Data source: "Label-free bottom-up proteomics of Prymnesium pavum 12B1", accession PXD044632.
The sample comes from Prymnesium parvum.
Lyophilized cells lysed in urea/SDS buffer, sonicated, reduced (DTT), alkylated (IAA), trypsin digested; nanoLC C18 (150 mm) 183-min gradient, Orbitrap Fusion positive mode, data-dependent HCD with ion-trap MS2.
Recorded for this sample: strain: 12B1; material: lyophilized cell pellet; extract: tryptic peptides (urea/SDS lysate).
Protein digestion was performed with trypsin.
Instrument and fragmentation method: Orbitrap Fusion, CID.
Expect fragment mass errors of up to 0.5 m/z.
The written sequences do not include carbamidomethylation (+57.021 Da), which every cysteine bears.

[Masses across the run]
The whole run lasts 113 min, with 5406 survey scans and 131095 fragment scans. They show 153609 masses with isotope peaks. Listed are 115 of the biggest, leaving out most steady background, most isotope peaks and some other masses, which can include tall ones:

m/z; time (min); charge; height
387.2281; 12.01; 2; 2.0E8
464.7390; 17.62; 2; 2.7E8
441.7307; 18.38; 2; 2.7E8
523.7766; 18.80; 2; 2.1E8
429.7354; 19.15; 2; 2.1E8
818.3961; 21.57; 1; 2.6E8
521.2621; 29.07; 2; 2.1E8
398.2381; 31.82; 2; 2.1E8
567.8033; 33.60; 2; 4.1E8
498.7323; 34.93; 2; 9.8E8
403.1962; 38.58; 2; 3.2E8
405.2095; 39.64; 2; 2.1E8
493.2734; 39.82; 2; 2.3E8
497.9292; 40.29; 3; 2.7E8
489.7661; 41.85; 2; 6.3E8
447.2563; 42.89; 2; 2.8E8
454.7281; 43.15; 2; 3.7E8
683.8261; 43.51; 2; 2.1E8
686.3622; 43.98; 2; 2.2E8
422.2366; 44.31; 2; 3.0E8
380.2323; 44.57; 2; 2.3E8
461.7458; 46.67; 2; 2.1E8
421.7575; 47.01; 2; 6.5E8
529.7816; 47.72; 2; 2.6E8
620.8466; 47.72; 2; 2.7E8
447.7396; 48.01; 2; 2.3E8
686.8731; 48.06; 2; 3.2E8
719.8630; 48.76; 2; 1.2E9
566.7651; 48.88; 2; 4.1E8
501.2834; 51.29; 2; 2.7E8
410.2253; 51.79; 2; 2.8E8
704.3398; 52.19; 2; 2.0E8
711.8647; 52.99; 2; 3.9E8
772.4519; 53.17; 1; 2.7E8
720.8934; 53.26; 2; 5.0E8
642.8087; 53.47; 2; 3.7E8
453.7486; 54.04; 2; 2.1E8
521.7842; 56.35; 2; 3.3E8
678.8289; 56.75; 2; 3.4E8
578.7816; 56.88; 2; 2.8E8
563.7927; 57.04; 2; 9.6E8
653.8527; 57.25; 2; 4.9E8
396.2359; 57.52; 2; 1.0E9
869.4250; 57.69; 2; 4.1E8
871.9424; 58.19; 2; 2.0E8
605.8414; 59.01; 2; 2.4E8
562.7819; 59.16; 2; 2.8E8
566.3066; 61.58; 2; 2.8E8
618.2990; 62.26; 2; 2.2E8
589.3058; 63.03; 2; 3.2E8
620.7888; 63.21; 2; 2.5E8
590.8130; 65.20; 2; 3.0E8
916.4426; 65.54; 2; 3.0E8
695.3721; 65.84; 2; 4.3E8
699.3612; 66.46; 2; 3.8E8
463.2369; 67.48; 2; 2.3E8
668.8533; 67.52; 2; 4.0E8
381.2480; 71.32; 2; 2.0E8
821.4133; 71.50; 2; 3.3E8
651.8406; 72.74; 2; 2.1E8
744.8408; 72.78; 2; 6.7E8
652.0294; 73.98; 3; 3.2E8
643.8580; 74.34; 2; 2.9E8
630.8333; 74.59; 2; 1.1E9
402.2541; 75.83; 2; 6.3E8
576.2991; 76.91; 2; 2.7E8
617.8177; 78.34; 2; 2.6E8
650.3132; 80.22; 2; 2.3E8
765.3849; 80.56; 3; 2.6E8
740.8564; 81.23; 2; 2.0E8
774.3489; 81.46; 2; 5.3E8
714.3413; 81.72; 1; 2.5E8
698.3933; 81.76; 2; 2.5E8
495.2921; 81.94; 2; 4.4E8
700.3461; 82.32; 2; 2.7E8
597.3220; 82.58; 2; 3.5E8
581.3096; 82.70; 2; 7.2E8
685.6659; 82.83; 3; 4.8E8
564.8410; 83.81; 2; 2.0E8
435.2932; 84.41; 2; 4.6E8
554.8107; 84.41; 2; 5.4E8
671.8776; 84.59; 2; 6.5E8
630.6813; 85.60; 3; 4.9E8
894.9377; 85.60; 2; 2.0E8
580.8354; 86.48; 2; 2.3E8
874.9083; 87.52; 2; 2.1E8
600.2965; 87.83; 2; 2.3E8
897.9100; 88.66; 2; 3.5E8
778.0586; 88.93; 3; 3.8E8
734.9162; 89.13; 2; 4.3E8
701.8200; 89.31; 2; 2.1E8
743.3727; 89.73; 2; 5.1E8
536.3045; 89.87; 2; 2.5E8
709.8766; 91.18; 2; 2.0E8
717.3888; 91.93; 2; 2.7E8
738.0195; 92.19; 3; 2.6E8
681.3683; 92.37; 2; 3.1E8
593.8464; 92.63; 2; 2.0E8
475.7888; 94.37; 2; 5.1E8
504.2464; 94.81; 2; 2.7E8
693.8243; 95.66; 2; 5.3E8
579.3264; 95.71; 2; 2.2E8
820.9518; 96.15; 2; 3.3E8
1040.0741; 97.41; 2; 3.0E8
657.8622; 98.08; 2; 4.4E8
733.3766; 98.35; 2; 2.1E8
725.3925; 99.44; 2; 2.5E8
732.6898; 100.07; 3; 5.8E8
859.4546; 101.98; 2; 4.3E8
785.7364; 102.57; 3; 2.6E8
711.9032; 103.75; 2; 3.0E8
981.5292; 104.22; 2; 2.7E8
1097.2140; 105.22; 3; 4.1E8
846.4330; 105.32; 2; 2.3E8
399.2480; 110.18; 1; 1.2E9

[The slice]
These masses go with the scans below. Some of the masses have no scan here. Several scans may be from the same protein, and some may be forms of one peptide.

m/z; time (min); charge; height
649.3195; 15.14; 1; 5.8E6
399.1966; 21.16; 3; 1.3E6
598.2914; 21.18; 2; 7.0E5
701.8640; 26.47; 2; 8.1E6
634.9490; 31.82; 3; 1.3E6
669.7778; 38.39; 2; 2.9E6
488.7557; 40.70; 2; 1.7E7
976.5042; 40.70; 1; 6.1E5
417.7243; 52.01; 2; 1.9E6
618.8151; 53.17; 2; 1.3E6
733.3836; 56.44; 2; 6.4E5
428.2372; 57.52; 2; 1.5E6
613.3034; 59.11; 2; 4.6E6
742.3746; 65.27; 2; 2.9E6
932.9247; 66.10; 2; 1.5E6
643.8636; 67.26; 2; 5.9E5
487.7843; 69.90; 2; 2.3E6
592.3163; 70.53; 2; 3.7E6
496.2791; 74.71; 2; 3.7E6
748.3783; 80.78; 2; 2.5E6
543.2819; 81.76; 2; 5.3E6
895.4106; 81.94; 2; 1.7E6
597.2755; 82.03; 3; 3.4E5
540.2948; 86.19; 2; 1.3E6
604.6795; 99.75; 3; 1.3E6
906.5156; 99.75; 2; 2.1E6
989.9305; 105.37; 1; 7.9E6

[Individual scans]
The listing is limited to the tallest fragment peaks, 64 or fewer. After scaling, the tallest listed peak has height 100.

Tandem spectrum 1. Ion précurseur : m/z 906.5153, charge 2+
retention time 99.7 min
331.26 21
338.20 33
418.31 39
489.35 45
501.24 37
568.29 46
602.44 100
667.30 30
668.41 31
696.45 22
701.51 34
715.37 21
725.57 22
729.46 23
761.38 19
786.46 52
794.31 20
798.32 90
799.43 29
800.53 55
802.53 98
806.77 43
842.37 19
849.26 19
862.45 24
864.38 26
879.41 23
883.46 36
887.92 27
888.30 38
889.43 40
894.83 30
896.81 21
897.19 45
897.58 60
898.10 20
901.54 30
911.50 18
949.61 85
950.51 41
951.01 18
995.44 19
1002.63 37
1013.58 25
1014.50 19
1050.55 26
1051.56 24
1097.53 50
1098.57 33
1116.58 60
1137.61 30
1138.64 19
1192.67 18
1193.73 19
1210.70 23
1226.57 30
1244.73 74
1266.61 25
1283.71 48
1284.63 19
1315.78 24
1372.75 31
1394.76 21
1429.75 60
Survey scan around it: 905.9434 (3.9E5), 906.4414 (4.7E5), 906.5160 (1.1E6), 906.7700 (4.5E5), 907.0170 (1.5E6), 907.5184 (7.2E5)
Assignment: VLGLGGAQNTVTVLASGVR
Probability: 99%
Alternatives: none found
Protein: Ras-GAP domain-containing protein (AB1Y20_012070, A0AB34IN32)
Identified fragments: 331.26 (y3); 418.31 (y4); 489.35 (y5); 568.29 (b7); 602.44 (y6); 668.41 (a8); 696.45 (b8); 701.51 (y7); 715.37 (y15++); 800.53 (y17++); 802.53 (y8); 897.58 (precursor-H2O++); 901.54 (y9); 911.50 (b10); 1002.63 (y10); 1116.58 (y11); 1192.67 (b13-H2O); 1193.73 (b13-NH3); 1210.70 (b13); 1244.73 (y12); 1315.78 (y13); 1372.75 (y14); 1394.76 (b15); 1429.75 (y15)

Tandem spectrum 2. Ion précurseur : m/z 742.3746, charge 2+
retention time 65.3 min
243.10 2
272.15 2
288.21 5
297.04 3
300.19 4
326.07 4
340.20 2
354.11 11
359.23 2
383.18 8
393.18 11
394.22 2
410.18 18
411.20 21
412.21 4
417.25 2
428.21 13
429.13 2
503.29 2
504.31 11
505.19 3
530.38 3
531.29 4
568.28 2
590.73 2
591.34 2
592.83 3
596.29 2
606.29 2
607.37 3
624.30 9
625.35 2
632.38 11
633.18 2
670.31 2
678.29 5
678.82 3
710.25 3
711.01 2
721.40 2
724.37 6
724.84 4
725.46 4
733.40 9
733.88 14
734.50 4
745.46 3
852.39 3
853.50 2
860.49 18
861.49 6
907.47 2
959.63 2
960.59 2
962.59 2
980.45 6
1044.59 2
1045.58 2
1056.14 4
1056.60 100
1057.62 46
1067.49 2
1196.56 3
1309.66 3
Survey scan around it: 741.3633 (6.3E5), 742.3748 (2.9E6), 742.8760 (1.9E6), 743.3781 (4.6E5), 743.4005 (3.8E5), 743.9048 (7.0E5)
Assignment: GAGGGQPVDLQSELR
Probability: 99%
Alternatives: none found
Protein: Ras-GAP domain-containing protein (AB1Y20_012070, A0AB34IN32)
Identified fragments: 243.10 (b4); 288.21 (y2); 300.19 (b5); 410.18 (b6-H2O); 411.20 (b6-NH3); 412.21 (b6-NH3 iso1); 417.25 (y3); 428.21 (b6); 429.13 (b6 iso1); 504.31 (y4); 505.19 (y4 iso1); 592.83 (y10++); 606.29 (b8-H2O); 607.37 (b8-NH3); 624.30 (b8); 625.35 (b8 iso1); 632.38 (y5); 633.18 (y5 iso1); 678.29 (y13++); 721.40 (b9-H2O); 733.40 (precursor-H2O++); 745.46 (y6); 852.39 (b10); 853.50 (b10 iso1); 860.49 (y7); 861.49 (y7 iso1); 980.45 (b11); 1056.60 (y9); 1057.62 (y9 iso1); 1067.49 (b12); 1196.56 (b13); 1309.66 (b14)

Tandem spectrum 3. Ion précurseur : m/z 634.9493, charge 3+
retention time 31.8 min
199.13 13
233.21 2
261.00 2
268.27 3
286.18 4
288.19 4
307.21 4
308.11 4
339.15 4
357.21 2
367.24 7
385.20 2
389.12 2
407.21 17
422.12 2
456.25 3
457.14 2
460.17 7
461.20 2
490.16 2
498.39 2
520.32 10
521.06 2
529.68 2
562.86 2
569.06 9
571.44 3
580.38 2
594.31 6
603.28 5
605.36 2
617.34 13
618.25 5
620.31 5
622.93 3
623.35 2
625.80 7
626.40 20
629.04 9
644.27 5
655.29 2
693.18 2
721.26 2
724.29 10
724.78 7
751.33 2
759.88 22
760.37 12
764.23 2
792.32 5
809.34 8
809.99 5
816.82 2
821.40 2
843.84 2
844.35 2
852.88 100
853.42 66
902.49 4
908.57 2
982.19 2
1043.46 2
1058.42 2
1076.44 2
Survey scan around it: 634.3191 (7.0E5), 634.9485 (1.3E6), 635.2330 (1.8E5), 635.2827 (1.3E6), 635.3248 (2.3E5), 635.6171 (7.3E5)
Assignment: VVSVACGANHSGAVCDDGK
Probability: 99%
Alternatives: none found
Protein: Ras-GAP domain-containing protein (AB1Y20_012070, A0AB34IN32)
Identified fragments: 199.13 (b2); 268.27 (b3-H2O); 286.18 (b3); 367.24 (b4-H2O); 456.25 (b5); 569.06 (y17+++); 594.31 (y5); 629.04 (precursor-H2O+++); 644.27 (y13++); 724.29 (y14++); 759.88 (y15++); 809.34 (y16++); 821.40 (y8); 852.88 (y17++); 902.49 (y18++); 908.57 (y9)

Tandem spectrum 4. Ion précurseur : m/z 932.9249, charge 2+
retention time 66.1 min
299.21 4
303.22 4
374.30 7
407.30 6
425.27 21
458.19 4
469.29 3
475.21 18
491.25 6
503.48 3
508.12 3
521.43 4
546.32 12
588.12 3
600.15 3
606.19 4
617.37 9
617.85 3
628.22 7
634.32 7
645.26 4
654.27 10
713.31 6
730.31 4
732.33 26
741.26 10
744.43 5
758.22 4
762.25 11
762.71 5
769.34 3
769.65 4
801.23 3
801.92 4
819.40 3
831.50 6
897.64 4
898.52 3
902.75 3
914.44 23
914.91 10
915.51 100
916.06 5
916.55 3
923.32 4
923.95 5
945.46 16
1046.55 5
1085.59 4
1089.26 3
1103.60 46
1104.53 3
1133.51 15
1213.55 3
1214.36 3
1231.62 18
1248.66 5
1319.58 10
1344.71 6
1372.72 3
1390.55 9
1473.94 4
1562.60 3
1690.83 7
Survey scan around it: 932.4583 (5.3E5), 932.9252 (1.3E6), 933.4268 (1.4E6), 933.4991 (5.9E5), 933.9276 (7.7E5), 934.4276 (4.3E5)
Assignment: MMEELQGTNVDAATAQR
Probability: 99%
Alternatives: none found
Protein: Ras-GAP domain-containing protein (AB1Y20_012070, A0AB34IN32)
Identified fragments: 303.22 (y2); 374.30 (y3); 458.19 (y4-NH3); 475.21 (y4); 546.32 (y5); 606.19 (a5); 617.37 (y6); 634.32 (b5); 732.33 (y7); 744.43 (b6-H2O); 762.25 (b6); 801.92 (y15++); 819.40 (b7); 831.50 (y8); 923.95 (precursor-H2O++); 945.46 (y9); 1046.55 (y10); 1085.59 (y11-H2O); 1103.60 (y11); 1104.53 (y11 iso1); 1133.51 (b10); 1213.55 (y12-H2O); 1214.36 (y12-H2O iso1); 1231.62 (y12); 1248.66 (b11); 1319.58 (b12); 1344.71 (y13); 1372.72 (b13-H2O); 1390.55 (b13); 1562.60 (b15); 1690.83 (b16)

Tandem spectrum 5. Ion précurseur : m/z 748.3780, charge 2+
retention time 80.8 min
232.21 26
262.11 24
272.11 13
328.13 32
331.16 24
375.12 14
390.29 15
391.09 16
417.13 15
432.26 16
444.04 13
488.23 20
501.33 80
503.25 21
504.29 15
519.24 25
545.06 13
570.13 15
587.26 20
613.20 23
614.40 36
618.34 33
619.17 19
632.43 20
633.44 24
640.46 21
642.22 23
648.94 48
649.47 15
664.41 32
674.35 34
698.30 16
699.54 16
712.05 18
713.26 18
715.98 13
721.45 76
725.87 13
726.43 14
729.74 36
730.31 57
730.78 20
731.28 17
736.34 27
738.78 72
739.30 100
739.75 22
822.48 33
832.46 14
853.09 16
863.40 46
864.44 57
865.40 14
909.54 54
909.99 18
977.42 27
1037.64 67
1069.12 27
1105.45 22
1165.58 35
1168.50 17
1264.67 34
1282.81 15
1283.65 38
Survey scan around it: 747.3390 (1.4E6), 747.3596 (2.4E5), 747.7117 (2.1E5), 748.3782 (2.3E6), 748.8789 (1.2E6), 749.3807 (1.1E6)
Assignment: LVDMQSTGYGLVGR
Probability: 99%
Alternatives: none found
Protein: DUF1995 domain-containing protein (AB1Y20_006883, A0AB34IZM8)
Identified fragments: 232.21 (y2); 328.13 (b3); 331.16 (y3); 501.33 (y5); 519.24 (y10++); 587.26 (b5); 664.41 (y6); 674.35 (b6); 721.45 (y7); 739.30 (precursor-H2O++); 822.48 (y8); 832.46 (b8); 909.54 (y9); 977.42 (b9-H2O); 1037.64 (y10); 1165.58 (b11); 1168.50 (y11); 1264.67 (b12); 1283.65 (y12)

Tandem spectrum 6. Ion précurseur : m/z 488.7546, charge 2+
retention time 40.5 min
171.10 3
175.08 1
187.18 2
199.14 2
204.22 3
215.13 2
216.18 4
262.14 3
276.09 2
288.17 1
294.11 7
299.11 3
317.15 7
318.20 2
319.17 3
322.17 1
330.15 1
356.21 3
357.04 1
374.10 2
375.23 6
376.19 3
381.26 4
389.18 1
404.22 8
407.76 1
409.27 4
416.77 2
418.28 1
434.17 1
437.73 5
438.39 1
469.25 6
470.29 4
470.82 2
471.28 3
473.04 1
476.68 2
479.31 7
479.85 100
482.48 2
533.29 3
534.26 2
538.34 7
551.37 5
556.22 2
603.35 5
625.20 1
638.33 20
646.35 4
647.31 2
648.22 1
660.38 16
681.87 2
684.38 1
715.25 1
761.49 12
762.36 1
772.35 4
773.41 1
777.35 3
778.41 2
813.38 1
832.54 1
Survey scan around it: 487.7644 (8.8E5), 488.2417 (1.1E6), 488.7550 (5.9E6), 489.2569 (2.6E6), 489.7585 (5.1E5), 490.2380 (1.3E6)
Assignment: SGATGIDLSR
Probability: 99%
Alternatives: none found
Protein: Ras-GAP domain-containing protein (AB1Y20_012070, A0AB34IN32)
Identified fragments: 216.18 (b3); 262.14 (y2); 299.11 (b4-H2O); 317.15 (b4); 356.21 (b5-H2O); 375.23 (y3); 381.26 (y7++); 416.77 (y8++); 469.25 (b6-H2O); 479.85 (precursor-H2O++); 603.35 (y5); 660.38 (y6); 761.49 (y7); 762.36 (y7 iso1)

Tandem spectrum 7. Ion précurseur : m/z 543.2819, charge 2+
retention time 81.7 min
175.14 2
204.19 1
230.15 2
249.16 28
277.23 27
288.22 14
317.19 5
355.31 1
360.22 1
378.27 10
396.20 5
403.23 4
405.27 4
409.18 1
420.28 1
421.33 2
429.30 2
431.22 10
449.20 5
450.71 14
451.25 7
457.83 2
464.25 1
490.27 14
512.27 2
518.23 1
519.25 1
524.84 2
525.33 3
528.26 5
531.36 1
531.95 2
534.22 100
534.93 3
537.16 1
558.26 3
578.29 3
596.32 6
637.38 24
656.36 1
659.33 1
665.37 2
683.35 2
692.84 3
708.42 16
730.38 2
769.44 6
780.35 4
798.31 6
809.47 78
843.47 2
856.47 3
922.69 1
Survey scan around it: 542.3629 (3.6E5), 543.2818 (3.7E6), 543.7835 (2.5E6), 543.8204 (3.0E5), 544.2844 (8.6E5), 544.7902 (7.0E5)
Assignment: YLTAFSDLR
Probability: 99%
Alternatives: none found
Protein: Dimethylaniline monooxygenase (AB1Y20_015037, A0AB34JVX5)
Identified fragments: 175.14 (y1); 249.16 (a2); 277.23 (b2); 288.22 (y2); 378.27 (b3); 396.20 (y7-H2O++); 403.23 (y3); 405.27 (y7++); 431.22 (b4-H2O); 449.20 (b4); 490.27 (y4); 534.22 (precursor-H2O++); 578.29 (b5-H2O); 596.32 (b5); 637.38 (y5); 683.35 (b6); 708.42 (y6); 780.35 (b7-H2O); 798.31 (b7); 809.47 (y7)

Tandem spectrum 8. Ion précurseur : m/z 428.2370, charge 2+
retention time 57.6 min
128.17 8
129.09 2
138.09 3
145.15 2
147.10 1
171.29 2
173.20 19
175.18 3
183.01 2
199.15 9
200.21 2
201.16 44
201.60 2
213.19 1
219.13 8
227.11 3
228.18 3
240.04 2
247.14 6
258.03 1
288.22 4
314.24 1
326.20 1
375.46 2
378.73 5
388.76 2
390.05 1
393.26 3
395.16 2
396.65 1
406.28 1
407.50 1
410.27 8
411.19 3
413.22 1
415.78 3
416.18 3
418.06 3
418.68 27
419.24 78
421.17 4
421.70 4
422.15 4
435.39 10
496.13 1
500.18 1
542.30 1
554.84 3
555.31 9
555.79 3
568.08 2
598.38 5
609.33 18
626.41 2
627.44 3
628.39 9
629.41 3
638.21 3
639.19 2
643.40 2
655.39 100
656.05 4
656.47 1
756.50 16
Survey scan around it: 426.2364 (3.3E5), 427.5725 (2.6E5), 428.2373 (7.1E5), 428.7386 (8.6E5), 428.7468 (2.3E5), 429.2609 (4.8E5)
Assignment: VTGYFIR
Probability: 99%
Alternatives: none found
Protein: Dimethylaniline monooxygenase (AB1Y20_015037, A0AB34JVX5)
Identified fragments: 173.20 (a2); 175.18 (y1); 201.16 (b2); 288.22 (y2); 378.73 (y6++); 393.26 (a4); 419.24 (precursor-H2O++); 421.17 (b4); 435.39 (y3); 598.38 (y4); 655.39 (y5); 756.50 (y6)

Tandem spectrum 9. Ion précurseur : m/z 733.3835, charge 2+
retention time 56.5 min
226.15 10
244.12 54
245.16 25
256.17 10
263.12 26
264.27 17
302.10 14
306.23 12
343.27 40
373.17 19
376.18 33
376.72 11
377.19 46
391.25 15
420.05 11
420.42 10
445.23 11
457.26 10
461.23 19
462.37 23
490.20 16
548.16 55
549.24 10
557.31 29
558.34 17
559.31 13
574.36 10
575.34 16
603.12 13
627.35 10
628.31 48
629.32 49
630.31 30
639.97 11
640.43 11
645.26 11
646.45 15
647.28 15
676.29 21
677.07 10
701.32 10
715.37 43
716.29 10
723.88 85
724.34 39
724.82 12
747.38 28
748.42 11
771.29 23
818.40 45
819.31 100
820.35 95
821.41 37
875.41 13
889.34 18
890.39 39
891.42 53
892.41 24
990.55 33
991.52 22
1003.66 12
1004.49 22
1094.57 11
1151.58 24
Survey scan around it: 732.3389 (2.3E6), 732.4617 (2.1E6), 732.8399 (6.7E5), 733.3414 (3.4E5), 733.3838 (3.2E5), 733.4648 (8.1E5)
Assignment: no peptide assigned

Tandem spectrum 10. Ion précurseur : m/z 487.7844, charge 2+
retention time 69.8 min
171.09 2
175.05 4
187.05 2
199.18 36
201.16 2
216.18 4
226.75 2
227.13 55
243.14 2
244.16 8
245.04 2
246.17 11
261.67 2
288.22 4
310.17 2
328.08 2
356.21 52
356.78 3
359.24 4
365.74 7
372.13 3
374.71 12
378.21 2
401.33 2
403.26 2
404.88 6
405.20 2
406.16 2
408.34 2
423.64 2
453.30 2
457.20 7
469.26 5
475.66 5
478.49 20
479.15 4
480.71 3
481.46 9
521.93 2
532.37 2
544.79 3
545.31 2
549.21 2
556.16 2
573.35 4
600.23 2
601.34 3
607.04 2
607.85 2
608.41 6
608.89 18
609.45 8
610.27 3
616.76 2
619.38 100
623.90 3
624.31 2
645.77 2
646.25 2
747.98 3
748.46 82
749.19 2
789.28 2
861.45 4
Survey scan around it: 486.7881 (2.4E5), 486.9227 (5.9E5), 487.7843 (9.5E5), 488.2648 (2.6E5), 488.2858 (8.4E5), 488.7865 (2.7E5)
Assignment: LLEPYLAR
Probability: 99%
Alternatives: none found
Protein: DUF1995 domain-containing protein (AB1Y20_006883, A0AB34IZM8)
Identified fragments: 175.05 (y1); 199.18 (a2); 227.13 (b2); 246.17 (y2); 356.21 (b3); 359.24 (y3); 374.71 (y6++); 453.30 (b4); 478.49 (precursor-H2O++); 601.34 (y5-H2O); 619.38 (y5); 748.46 (y6); 861.45 (y7)

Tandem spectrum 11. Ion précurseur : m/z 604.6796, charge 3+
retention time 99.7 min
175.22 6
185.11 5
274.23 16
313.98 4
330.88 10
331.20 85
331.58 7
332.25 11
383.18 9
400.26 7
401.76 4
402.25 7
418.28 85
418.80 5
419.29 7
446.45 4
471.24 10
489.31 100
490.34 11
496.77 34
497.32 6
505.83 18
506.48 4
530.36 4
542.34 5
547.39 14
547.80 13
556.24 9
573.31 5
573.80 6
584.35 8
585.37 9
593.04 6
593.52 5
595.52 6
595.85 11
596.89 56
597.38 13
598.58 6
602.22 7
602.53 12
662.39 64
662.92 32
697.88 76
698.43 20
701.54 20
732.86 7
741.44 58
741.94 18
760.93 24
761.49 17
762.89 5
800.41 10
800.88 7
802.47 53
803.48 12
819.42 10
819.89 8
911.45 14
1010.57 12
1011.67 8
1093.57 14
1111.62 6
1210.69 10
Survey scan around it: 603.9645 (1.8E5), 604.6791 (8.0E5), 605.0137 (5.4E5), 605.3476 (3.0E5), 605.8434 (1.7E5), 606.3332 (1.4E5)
The same neutral mass as scan 1, in a different charge state and at about the same time. Recurring here: scan 1's b13, y3, y4, y5, y6, y7, y8 and y17++.
Assignment: VLGLGGAQNTVTVLASGVR
Probability: 99%
Alternatives: none found
Protein: Ras-GAP domain-containing protein (AB1Y20_012070, A0AB34IN32)
Identified fragments: 175.22 (y1); 185.11 (a2); 274.23 (y2); 331.20 (y3); 383.18 (b4); 400.26 (y4-H2O); 401.76 (y8++); 418.28 (y4); 471.24 (y5-H2O); 489.31 (y5); 490.34 (y5 iso1); 496.77 (b11-H2O++); 497.32 (b6); 505.83 (b11++); 547.39 (b12-H2O++); 556.24 (b12++); 584.35 (y6-H2O); 585.37 (y6-NH3); 596.89 (b13-H2O++); 602.53 (y6); 662.39 (b14++); 697.88 (b15++); 701.54 (y7); 741.44 (b16++); 760.93 (b17-H2O++); 800.41 (y17++); 802.47 (y8); 803.48 (y8 iso1); 819.42 (b18++); 911.45 (b10); 1010.57 (b11); 1011.67 (b11 iso1); 1111.62 (b12); 1210.69 (b13)

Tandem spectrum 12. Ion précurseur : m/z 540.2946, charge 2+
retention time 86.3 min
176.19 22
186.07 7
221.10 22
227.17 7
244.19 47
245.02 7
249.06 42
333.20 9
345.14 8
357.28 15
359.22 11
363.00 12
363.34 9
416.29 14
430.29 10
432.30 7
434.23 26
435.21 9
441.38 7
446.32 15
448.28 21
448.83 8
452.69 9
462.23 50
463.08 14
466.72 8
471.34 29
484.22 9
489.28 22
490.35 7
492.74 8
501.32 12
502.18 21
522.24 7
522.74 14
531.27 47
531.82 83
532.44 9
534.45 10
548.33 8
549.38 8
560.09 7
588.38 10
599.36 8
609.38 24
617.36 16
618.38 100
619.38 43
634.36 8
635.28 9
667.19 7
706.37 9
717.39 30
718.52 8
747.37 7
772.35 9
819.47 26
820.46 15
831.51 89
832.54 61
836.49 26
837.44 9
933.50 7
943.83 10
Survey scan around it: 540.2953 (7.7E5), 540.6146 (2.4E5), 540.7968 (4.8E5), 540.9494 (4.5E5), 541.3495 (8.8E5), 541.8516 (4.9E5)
Assignment: FTNVFNLPK
Probability: 99%
Alternatives: none found
Protein: PDZ domain-containing protein (AB1Y20_003528, A0AB34J4W2)
Identified fragments: 221.10 (a2); 227.17 (y2-NH3); 244.19 (y2); 249.06 (b2); 345.14 (b3-H2O); 357.28 (y3); 359.22 (y6++); 363.34 (b3); 416.29 (y7++); 434.23 (a4); 462.23 (b4); 463.08 (b4 iso1); 471.34 (y4); 531.27 (precursor-H2O++); 609.38 (b5); 618.38 (y5); 619.38 (y5 iso1); 706.37 (b6-NH3); 717.39 (y6); 718.52 (y6 iso1); 819.47 (b7-NH3); 820.46 (b7-NH3 iso1); 831.51 (y7); 832.54 (y7 iso1); 836.49 (b7); 837.44 (b7 iso1); 933.50 (b8)

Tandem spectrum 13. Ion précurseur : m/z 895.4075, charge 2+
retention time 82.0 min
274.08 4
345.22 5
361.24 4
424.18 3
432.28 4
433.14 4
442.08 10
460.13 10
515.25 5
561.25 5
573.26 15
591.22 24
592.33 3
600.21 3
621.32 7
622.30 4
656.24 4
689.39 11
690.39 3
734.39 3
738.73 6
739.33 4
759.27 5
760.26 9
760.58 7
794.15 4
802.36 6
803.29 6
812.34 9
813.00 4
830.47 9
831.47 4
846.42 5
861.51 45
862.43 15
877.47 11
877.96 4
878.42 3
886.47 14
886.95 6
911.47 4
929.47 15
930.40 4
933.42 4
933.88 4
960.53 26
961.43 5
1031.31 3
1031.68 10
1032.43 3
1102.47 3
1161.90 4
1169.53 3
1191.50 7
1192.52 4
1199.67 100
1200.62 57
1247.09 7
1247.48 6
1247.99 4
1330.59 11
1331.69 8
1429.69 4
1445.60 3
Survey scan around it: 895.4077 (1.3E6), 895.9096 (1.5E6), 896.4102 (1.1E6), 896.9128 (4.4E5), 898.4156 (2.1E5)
Assignment: TGDADMPAAVTAQEAWR
Probability: 99%
Alternatives: none found
Protein: Ras-GAP domain-containing protein (AB1Y20_012070, A0AB34IN32)
Identified fragments: 274.08 (b3); 345.22 (b4); 361.24 (y2); 442.08 (b5-H2O); 460.13 (b5); 561.25 (y4); 573.26 (b6-H2O); 591.22 (b6); 592.33 (b6 iso1); 689.39 (y5); 690.39 (y5 iso1); 759.27 (b8); 760.26 (y6); 802.36 (a9); 812.34 (b9-H2O); 830.47 (b9); 831.47 (b9 iso1); 861.51 (y7); 862.43 (y7 iso1); 886.47 (precursor-H2O++); 911.47 (b10-H2O); 929.47 (b10); 930.40 (b10 iso1); 960.53 (y8); 961.43 (y8 iso1); 1031.68 (y9); 1102.47 (y10); 1199.67 (y11); 1200.62 (y11 iso1); 1330.59 (y12); 1331.69 (y12 iso1); 1429.69 (b15); 1445.60 (y13)

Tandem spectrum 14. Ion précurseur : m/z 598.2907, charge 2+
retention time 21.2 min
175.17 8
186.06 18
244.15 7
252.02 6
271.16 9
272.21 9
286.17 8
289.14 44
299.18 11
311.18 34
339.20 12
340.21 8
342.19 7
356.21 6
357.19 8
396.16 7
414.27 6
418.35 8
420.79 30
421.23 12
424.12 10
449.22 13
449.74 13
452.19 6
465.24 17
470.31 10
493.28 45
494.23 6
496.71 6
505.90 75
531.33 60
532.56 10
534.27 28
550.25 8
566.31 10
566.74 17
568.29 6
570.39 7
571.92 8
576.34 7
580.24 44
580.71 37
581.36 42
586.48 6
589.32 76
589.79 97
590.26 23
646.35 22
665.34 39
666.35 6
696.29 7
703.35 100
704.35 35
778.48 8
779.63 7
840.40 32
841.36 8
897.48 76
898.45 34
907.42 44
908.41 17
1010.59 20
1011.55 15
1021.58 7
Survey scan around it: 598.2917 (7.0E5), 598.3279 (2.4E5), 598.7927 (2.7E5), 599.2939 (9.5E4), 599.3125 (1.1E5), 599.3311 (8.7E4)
Assignment: GQLGHGDLENR
Probability: 99%
Alternatives: none found
Protein: Ras-GAP domain-containing protein (AB1Y20_012070, A0AB34IN32)
Identified fragments: 175.17 (y1); 186.06 (b2); 271.16 (a3 or y2-H2O); 272.21 (y2-NH3); 289.14 (y2); 299.18 (b3); 339.20 (b4-NH3); 356.21 (b4); 418.35 (y3); 420.79 (y7++); 449.22 (y8++); 465.24 (a5); 493.28 (b5); 494.23 (b5 iso1); 505.90 (y9++); 531.33 (y4); 550.25 (b6); 589.32 (precursor-H2O++); 646.35 (y5); 665.34 (b7); 666.35 (b7 iso1); 703.35 (y6); 704.35 (y6 iso1); 778.48 (b8); 840.40 (y7); 841.36 (y7 iso1); 897.48 (y8); 898.45 (y8 iso1); 907.42 (b9); 908.41 (b9 iso1); 1010.59 (y9); 1011.55 (y9 iso1); 1021.58 (b10)

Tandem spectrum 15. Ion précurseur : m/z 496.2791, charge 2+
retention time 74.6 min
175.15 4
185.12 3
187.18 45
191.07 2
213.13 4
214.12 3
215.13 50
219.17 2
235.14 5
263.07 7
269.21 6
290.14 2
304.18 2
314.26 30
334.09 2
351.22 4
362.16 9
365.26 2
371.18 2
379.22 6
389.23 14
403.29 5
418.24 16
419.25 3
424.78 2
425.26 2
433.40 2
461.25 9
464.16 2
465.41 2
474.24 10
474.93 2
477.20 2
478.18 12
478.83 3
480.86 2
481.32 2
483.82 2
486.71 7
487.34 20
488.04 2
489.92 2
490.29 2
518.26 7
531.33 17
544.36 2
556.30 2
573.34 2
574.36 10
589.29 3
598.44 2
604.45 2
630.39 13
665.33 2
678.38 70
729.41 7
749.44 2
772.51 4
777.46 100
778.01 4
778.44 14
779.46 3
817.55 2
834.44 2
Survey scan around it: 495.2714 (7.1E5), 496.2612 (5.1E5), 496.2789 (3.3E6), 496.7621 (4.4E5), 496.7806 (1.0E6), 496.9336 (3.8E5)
Assignment: TLVFLNER
Probability: 99%
Alternatives: none found
Protein: Ras-GAP domain-containing protein (AB1Y20_012070, A0AB34IN32)
Identified fragments: 175.15 (y1); 187.18 (a2); 215.13 (b2); 304.18 (y2); 314.26 (b3); 389.23 (y6++); 418.24 (y3); 419.25 (y3 iso1); 461.25 (b4); 487.34 (precursor-H2O++); 531.33 (y4); 574.36 (b5); 678.38 (y5); 777.46 (y6); 817.55 (b7)

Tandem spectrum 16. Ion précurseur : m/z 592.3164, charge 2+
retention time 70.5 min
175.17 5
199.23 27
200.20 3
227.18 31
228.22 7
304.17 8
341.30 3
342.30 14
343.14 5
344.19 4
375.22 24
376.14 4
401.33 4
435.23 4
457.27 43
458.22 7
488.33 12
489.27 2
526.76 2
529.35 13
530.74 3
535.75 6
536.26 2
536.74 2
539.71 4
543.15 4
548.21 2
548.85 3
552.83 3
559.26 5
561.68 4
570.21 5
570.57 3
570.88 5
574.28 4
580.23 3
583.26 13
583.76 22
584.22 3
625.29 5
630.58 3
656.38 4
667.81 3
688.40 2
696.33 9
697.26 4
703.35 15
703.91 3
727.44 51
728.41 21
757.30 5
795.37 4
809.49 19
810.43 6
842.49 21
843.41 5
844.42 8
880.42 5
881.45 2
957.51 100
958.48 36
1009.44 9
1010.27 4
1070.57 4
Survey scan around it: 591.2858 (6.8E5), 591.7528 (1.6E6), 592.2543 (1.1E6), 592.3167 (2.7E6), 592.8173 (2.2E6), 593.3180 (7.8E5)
Assignment: ILDDPAALAER
Probability: 99%
Alternatives: none found
Protein: Ras-GAP domain-containing protein (AB1Y20_012070, A0AB34IN32)
Identified fragments: 175.17 (y1); 199.23 (a2); 227.18 (b2); 304.17 (y2); 342.30 (b3); 375.22 (y3); 376.14 (y3 iso1); 457.27 (b4); 458.22 (b4 iso1); 488.33 (y4); 489.27 (y4 iso1); 536.26 (b5-H2O); 559.26 (y5); 583.26 (precursor-H2O++); 625.29 (b6); 696.33 (b7); 697.26 (b7 iso1); 727.44 (y7); 728.41 (y7 iso1); 809.49 (b8); 810.43 (b8 iso1); 842.49 (y8); 843.41 (y8 iso1); 880.42 (b9); 881.45 (b9 iso1); 957.51 (y9); 958.48 (y9 iso1); 1009.44 (b10); 1010.27 (b10 iso1); 1070.57 (y10)

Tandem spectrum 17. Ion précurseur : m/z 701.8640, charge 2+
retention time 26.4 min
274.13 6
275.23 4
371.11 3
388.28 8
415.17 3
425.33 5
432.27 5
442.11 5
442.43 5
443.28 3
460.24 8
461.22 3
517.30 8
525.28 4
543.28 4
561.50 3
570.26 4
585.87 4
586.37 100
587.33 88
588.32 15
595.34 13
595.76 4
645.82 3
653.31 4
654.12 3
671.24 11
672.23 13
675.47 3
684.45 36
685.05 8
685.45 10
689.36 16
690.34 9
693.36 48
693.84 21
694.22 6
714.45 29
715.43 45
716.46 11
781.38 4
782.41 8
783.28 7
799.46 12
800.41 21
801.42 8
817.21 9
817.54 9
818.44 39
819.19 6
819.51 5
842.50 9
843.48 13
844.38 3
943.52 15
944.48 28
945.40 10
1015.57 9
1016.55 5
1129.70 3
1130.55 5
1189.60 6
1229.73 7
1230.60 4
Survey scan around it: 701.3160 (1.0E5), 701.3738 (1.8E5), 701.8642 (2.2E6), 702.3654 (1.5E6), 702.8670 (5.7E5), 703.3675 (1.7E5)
Assignment: LTSSATQQPTNVR
Probability: 99%
Alternatives: none found
Protein: Dimethylaniline monooxygenase (AB1Y20_015037, A0AB34JVX5)
Identified fragments: 388.28 (y3); 432.27 (a5); 460.24 (b5); 461.22 (b5 iso1); 543.28 (b6-H2O); 586.37 (y5); 689.36 (b7); 690.34 (b7 iso1); 693.36 (precursor-H2O++); 714.45 (y6); 799.46 (b8-H2O); 800.41 (b8-NH3); 801.42 (b8-NH3 iso1); 817.54 (b8); 842.50 (y7); 943.52 (y8); 1015.57 (b10); 1016.55 (b10 iso1); 1129.70 (b11)

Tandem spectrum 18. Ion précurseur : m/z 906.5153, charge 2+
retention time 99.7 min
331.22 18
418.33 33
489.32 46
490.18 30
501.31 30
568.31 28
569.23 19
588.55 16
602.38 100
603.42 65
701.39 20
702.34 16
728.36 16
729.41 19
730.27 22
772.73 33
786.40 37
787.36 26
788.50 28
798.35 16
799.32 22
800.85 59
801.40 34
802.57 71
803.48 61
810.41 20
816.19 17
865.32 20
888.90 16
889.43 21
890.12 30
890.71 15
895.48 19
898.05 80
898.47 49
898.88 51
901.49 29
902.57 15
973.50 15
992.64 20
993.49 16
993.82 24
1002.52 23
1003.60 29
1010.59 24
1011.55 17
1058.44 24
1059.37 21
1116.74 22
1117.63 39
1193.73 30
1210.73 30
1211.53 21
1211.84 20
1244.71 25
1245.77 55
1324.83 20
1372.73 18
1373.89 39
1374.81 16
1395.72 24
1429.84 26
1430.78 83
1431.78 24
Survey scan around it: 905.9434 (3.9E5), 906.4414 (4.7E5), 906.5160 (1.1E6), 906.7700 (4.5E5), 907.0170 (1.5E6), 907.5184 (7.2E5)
The same precursor as scan 1 and at about the same time. Recurring here: scan 1's y8, y9, y10, y11, y12, y14, y15 and y17++.
Assignment: VLGLGGAQNTVTVLASGVR
Probability: 99%
Alternatives: none found
Protein: Ras-GAP domain-containing protein (AB1Y20_012070, A0AB34IN32)
Identified fragments: 331.22 (y3); 418.33 (y4); 489.32 (y5); 568.31 (b7); 602.38 (y6); 701.39 (y7); 800.85 (y17++); 802.57 (y8); 810.41 (b9); 901.49 (y9); 902.57 (y9 iso1); 992.64 (b11-H2O); 1002.52 (y10); 1010.59 (b11); 1011.55 (b11 iso1); 1116.74 (y11); 1193.73 (b13-NH3); 1210.73 (b13); 1211.53 (b13 iso1); 1244.71 (y12); 1372.73 (y14); 1429.84 (y15)

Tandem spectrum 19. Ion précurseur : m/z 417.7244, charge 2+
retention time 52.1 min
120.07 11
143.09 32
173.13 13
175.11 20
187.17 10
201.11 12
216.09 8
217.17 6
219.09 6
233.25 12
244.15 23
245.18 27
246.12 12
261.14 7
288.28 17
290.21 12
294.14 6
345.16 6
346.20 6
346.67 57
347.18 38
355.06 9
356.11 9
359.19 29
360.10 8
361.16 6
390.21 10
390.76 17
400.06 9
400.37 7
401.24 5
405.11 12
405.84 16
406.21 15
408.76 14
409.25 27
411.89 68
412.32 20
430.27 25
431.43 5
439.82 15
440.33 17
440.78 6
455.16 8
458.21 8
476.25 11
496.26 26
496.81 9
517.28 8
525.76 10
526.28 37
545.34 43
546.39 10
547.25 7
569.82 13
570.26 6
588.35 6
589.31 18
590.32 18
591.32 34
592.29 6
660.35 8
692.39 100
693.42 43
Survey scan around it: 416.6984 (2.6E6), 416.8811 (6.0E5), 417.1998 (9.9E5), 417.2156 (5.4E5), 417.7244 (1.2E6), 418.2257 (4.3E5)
Assignment: AAFDAALR
Probability: 99%
Alternatives: none found
Protein: DUF1995 domain-containing protein (AB1Y20_006883, A0AB34IZM8)
Identified fragments: 120.07 (imm. F); 143.09 (b2); 175.11 (y1); 288.28 (y2); 290.21 (b3); 346.67 (y6++); 359.19 (y3); 360.10 (y3 iso1); 405.11 (b4); 408.76 (precursor-H2O++); 430.27 (y4); 431.43 (y4 iso1); 458.21 (b5-H2O); 476.25 (b5); 545.34 (y5); 546.39 (y5 iso1); 547.25 (b6); 660.35 (b7); 692.39 (y6); 693.42 (y6 iso1)

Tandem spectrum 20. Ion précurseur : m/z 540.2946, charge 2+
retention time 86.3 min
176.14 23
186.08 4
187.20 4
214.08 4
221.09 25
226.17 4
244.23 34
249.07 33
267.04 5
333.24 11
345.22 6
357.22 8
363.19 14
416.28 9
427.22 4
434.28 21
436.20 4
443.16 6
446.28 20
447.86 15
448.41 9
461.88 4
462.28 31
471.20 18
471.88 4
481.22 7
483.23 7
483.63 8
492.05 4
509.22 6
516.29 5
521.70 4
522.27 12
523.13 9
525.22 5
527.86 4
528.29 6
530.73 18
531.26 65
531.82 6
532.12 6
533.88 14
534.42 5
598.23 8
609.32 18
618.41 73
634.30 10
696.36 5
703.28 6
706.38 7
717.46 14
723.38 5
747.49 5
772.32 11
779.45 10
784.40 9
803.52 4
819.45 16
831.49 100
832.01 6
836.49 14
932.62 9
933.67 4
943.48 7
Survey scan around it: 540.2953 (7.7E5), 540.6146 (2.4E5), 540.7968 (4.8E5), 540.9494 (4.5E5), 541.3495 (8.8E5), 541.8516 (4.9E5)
The same precursor as scan 12 and at about the same time. Shared peaks include that scan's b7, y2, y3, y4, y5, y6, y7 and y7++.
Assignment: FTNVFNLPK
Probability: 99%
Alternatives: none found
Protein: PDZ domain-containing protein (AB1Y20_003528, A0AB34J4W2)
Identified fragments: 221.09 (a2); 226.17 (y2-H2O); 244.23 (y2); 249.07 (b2); 345.22 (b3-H2O); 357.22 (y3); 363.19 (b3); 416.28 (y7++); 434.28 (a4); 462.28 (b4); 471.20 (y4); 531.26 (precursor-H2O++); 609.32 (b5); 618.41 (y5); 706.38 (b6-NH3); 717.46 (y6); 723.38 (b6); 819.45 (b7-NH3); 831.49 (y7); 836.49 (b7); 932.62 (y8); 933.67 (y8 iso1)

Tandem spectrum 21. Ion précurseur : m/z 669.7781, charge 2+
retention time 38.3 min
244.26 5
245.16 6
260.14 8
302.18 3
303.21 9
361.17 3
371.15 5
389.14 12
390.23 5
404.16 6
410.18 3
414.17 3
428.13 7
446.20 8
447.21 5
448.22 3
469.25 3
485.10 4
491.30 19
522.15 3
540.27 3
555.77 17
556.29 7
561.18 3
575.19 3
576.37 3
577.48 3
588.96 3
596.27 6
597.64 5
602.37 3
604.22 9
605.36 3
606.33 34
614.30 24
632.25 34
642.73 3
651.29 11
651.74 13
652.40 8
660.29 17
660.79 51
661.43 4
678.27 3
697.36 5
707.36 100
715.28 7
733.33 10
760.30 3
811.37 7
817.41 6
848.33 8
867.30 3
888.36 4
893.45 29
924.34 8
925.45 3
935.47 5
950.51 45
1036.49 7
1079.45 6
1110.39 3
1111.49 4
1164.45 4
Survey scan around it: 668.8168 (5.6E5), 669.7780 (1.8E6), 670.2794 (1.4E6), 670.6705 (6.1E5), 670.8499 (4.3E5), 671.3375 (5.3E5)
Assignment: SGDEGWTDSTGAR
Probability: 99%
Alternatives: none found
Protein: Dimethylaniline monooxygenase (AB1Y20_015037, A0AB34JVX5)
Identified fragments: 260.14 (b3); 303.21 (y3); 361.17 (a4); 371.15 (b4-H2O); 389.14 (b4); 404.16 (y4); 428.13 (b5-H2O); 446.20 (b5); 491.30 (y5); 540.27 (y10++); 604.22 (a6); 606.33 (y6); 614.30 (b6-H2O); 632.25 (b6); 660.79 (precursor-H2O++); 707.36 (y7); 715.28 (b7-H2O); 733.33 (b7); 848.33 (b8); 893.45 (y8); 935.47 (b9); 950.51 (y9); 1036.49 (b10); 1079.45 (y10); 1164.45 (b12)

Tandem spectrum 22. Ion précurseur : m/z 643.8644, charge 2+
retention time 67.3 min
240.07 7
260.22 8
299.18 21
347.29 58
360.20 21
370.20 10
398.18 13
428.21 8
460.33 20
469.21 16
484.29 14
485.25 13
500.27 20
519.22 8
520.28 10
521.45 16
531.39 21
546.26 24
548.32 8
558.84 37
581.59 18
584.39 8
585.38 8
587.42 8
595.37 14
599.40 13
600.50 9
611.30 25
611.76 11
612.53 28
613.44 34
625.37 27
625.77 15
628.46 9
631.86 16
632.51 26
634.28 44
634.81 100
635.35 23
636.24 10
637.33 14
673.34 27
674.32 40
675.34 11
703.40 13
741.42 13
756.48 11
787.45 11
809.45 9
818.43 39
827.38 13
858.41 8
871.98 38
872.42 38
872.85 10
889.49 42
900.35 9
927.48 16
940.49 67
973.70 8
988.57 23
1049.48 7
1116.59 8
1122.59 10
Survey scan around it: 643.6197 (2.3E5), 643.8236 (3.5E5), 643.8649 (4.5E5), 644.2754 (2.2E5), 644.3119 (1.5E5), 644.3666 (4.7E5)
Assignment: AVQVADATAISIK
Probability: 99%
Alternatives: none found
Protein: Dimethylaniline monooxygenase (AB1Y20_015037, A0AB34JVX5)
Identified fragments: 260.22 (y2); 299.18 (b3); 347.29 (y3); 370.20 (a4); 398.18 (b4); 460.33 (y4); 469.21 (b5); 531.39 (y5); 558.84 (y11++); 584.39 (b6); 632.51 (y6); 634.81 (precursor-H2O++); 637.33 (b7-H2O); 703.40 (y7); 756.48 (b8); 809.45 (b9-H2O); 818.43 (y8); 827.38 (b9); 889.49 (y9); 940.49 (b10); 988.57 (y10); 1116.59 (y11); 1122.59 (b12-H2O)

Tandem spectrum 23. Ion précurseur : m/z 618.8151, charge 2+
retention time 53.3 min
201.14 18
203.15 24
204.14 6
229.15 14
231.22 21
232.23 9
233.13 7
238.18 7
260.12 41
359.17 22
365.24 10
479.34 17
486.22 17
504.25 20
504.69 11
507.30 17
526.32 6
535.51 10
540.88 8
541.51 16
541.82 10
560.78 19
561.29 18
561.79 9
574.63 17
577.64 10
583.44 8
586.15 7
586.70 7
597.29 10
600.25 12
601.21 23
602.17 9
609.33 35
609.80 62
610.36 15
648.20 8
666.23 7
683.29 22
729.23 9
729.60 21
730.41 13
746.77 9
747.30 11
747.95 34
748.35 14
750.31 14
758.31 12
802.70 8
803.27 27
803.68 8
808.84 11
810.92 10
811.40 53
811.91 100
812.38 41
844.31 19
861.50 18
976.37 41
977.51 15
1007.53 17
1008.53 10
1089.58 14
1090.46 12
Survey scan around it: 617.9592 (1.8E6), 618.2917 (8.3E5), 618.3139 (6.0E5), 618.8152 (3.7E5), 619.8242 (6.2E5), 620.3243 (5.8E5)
Assignment: DLYDSRPELK at M+1
Probability: 99%
Alternatives: none found
Protein: Ras-GAP domain-containing protein (AB1Y20_012070, A0AB34IN32)
Identified fragments: 201.14 (a2); 229.15 (b2); 260.12 (y2); 365.24 (y6++); 486.22 (y4); 504.25 (y8++); 507.30 (b4); 560.78 (y9++); 609.80 (precursor-H2O++); 729.23 (y6); 750.31 (b6); 844.31 (y7); 976.37 (b8); 977.51 (b8 iso1); 1007.53 (y8); 1008.53 (y8 iso1); 1089.58 (b9); 1090.46 (b9 iso1)

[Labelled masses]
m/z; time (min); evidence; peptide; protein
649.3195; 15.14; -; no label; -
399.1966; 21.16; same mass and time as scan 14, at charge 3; GQLGHGDLENR; Ras-GAP domain-containing protein (A0AB34IN32)
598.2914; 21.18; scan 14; GQLGHGDLENR; Ras-GAP domain-containing protein (A0AB34IN32)
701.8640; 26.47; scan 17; LTSSATQQPTNVR; Dimethylaniline monooxygenase (A0AB34JVX5)
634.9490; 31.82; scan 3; VVSVACGANHSGAVCDDGK; Ras-GAP domain-containing protein (A0AB34IN32)
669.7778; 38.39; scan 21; SGDEGWTDSTGAR; Dimethylaniline monooxygenase (A0AB34JVX5)
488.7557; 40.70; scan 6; SGATGIDLSR; Ras-GAP domain-containing protein (A0AB34IN32)
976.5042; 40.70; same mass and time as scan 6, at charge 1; SGATGIDLSR; Ras-GAP domain-containing protein (A0AB34IN32)
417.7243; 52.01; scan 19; AAFDAALR; DUF1995 domain-containing protein (A0AB34IZM8)
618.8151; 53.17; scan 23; DLYDSRPELK at M+1; Ras-GAP domain-containing protein (A0AB34IN32)
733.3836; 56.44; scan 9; no label; -
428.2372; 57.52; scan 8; VTGYFIR; Dimethylaniline monooxygenase (A0AB34JVX5)
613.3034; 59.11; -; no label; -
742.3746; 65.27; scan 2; GAGGGQPVDLQSELR; Ras-GAP domain-containing protein (A0AB34IN32)
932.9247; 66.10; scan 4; MMEELQGTNVDAATAQR; Ras-GAP domain-containing protein (A0AB34IN32)
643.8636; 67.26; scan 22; AVQVADATAISIK; Dimethylaniline monooxygenase (A0AB34JVX5)
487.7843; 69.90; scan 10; LLEPYLAR; DUF1995 domain-containing protein (A0AB34IZM8)
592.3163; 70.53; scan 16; ILDDPAALAER; Ras-GAP domain-containing protein (A0AB34IN32)
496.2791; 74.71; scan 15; TLVFLNER; Ras-GAP domain-containing protein (A0AB34IN32)
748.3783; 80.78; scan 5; LVDMQSTGYGLVGR; DUF1995 domain-containing protein (A0AB34IZM8)
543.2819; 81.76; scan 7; YLTAFSDLR; Dimethylaniline monooxygenase (A0AB34JVX5)
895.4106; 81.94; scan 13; TGDADMPAAVTAQEAWR; Ras-GAP domain-containing protein (A0AB34IN32)
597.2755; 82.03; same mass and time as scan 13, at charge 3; TGDADMPAAVTAQEAWR; Ras-GAP domain-containing protein (A0AB34IN32)
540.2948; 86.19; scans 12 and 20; FTNVFNLPK; PDZ domain-containing protein (A0AB34J4W2)
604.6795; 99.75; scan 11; VLGLGGAQNTVTVLASGVR; Ras-GAP domain-containing protein (A0AB34IN32)
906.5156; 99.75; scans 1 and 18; VLGLGGAQNTVTVLASGVR; Ras-GAP domain-containing protein (A0AB34IN32)
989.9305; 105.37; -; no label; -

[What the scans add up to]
- Scans 1, 2, 3, 4, 6, 11, 13, 14, 15, 16, 18 and 23: 10 peptides of Ras-GAP domain-containing protein (AB1Y20_012070, A0AB34IN32). These scans cover residues 520-529, 541-559, 735-745, 812-830, 882-909, 1186-1202, 1441-1455, 1726-1735 and 1848-1855 of its 1858 residues.
- Scans 5, 10 and 19: 3 peptides of DUF1995 domain-containing protein (AB1Y20_006883, A0AB34IZM8). These scans cover residues 39-46, 126-133 and 226-239 of its 327 residues.
- Scans 7, 8, 17, 21 and 22: 5 peptides of Dimethylaniline monooxygenase (AB1Y20_015037, A0AB34JVX5). These scans cover residues 10-22, 75-83, 219-231, 273-279 and 393-405 of its 596 residues.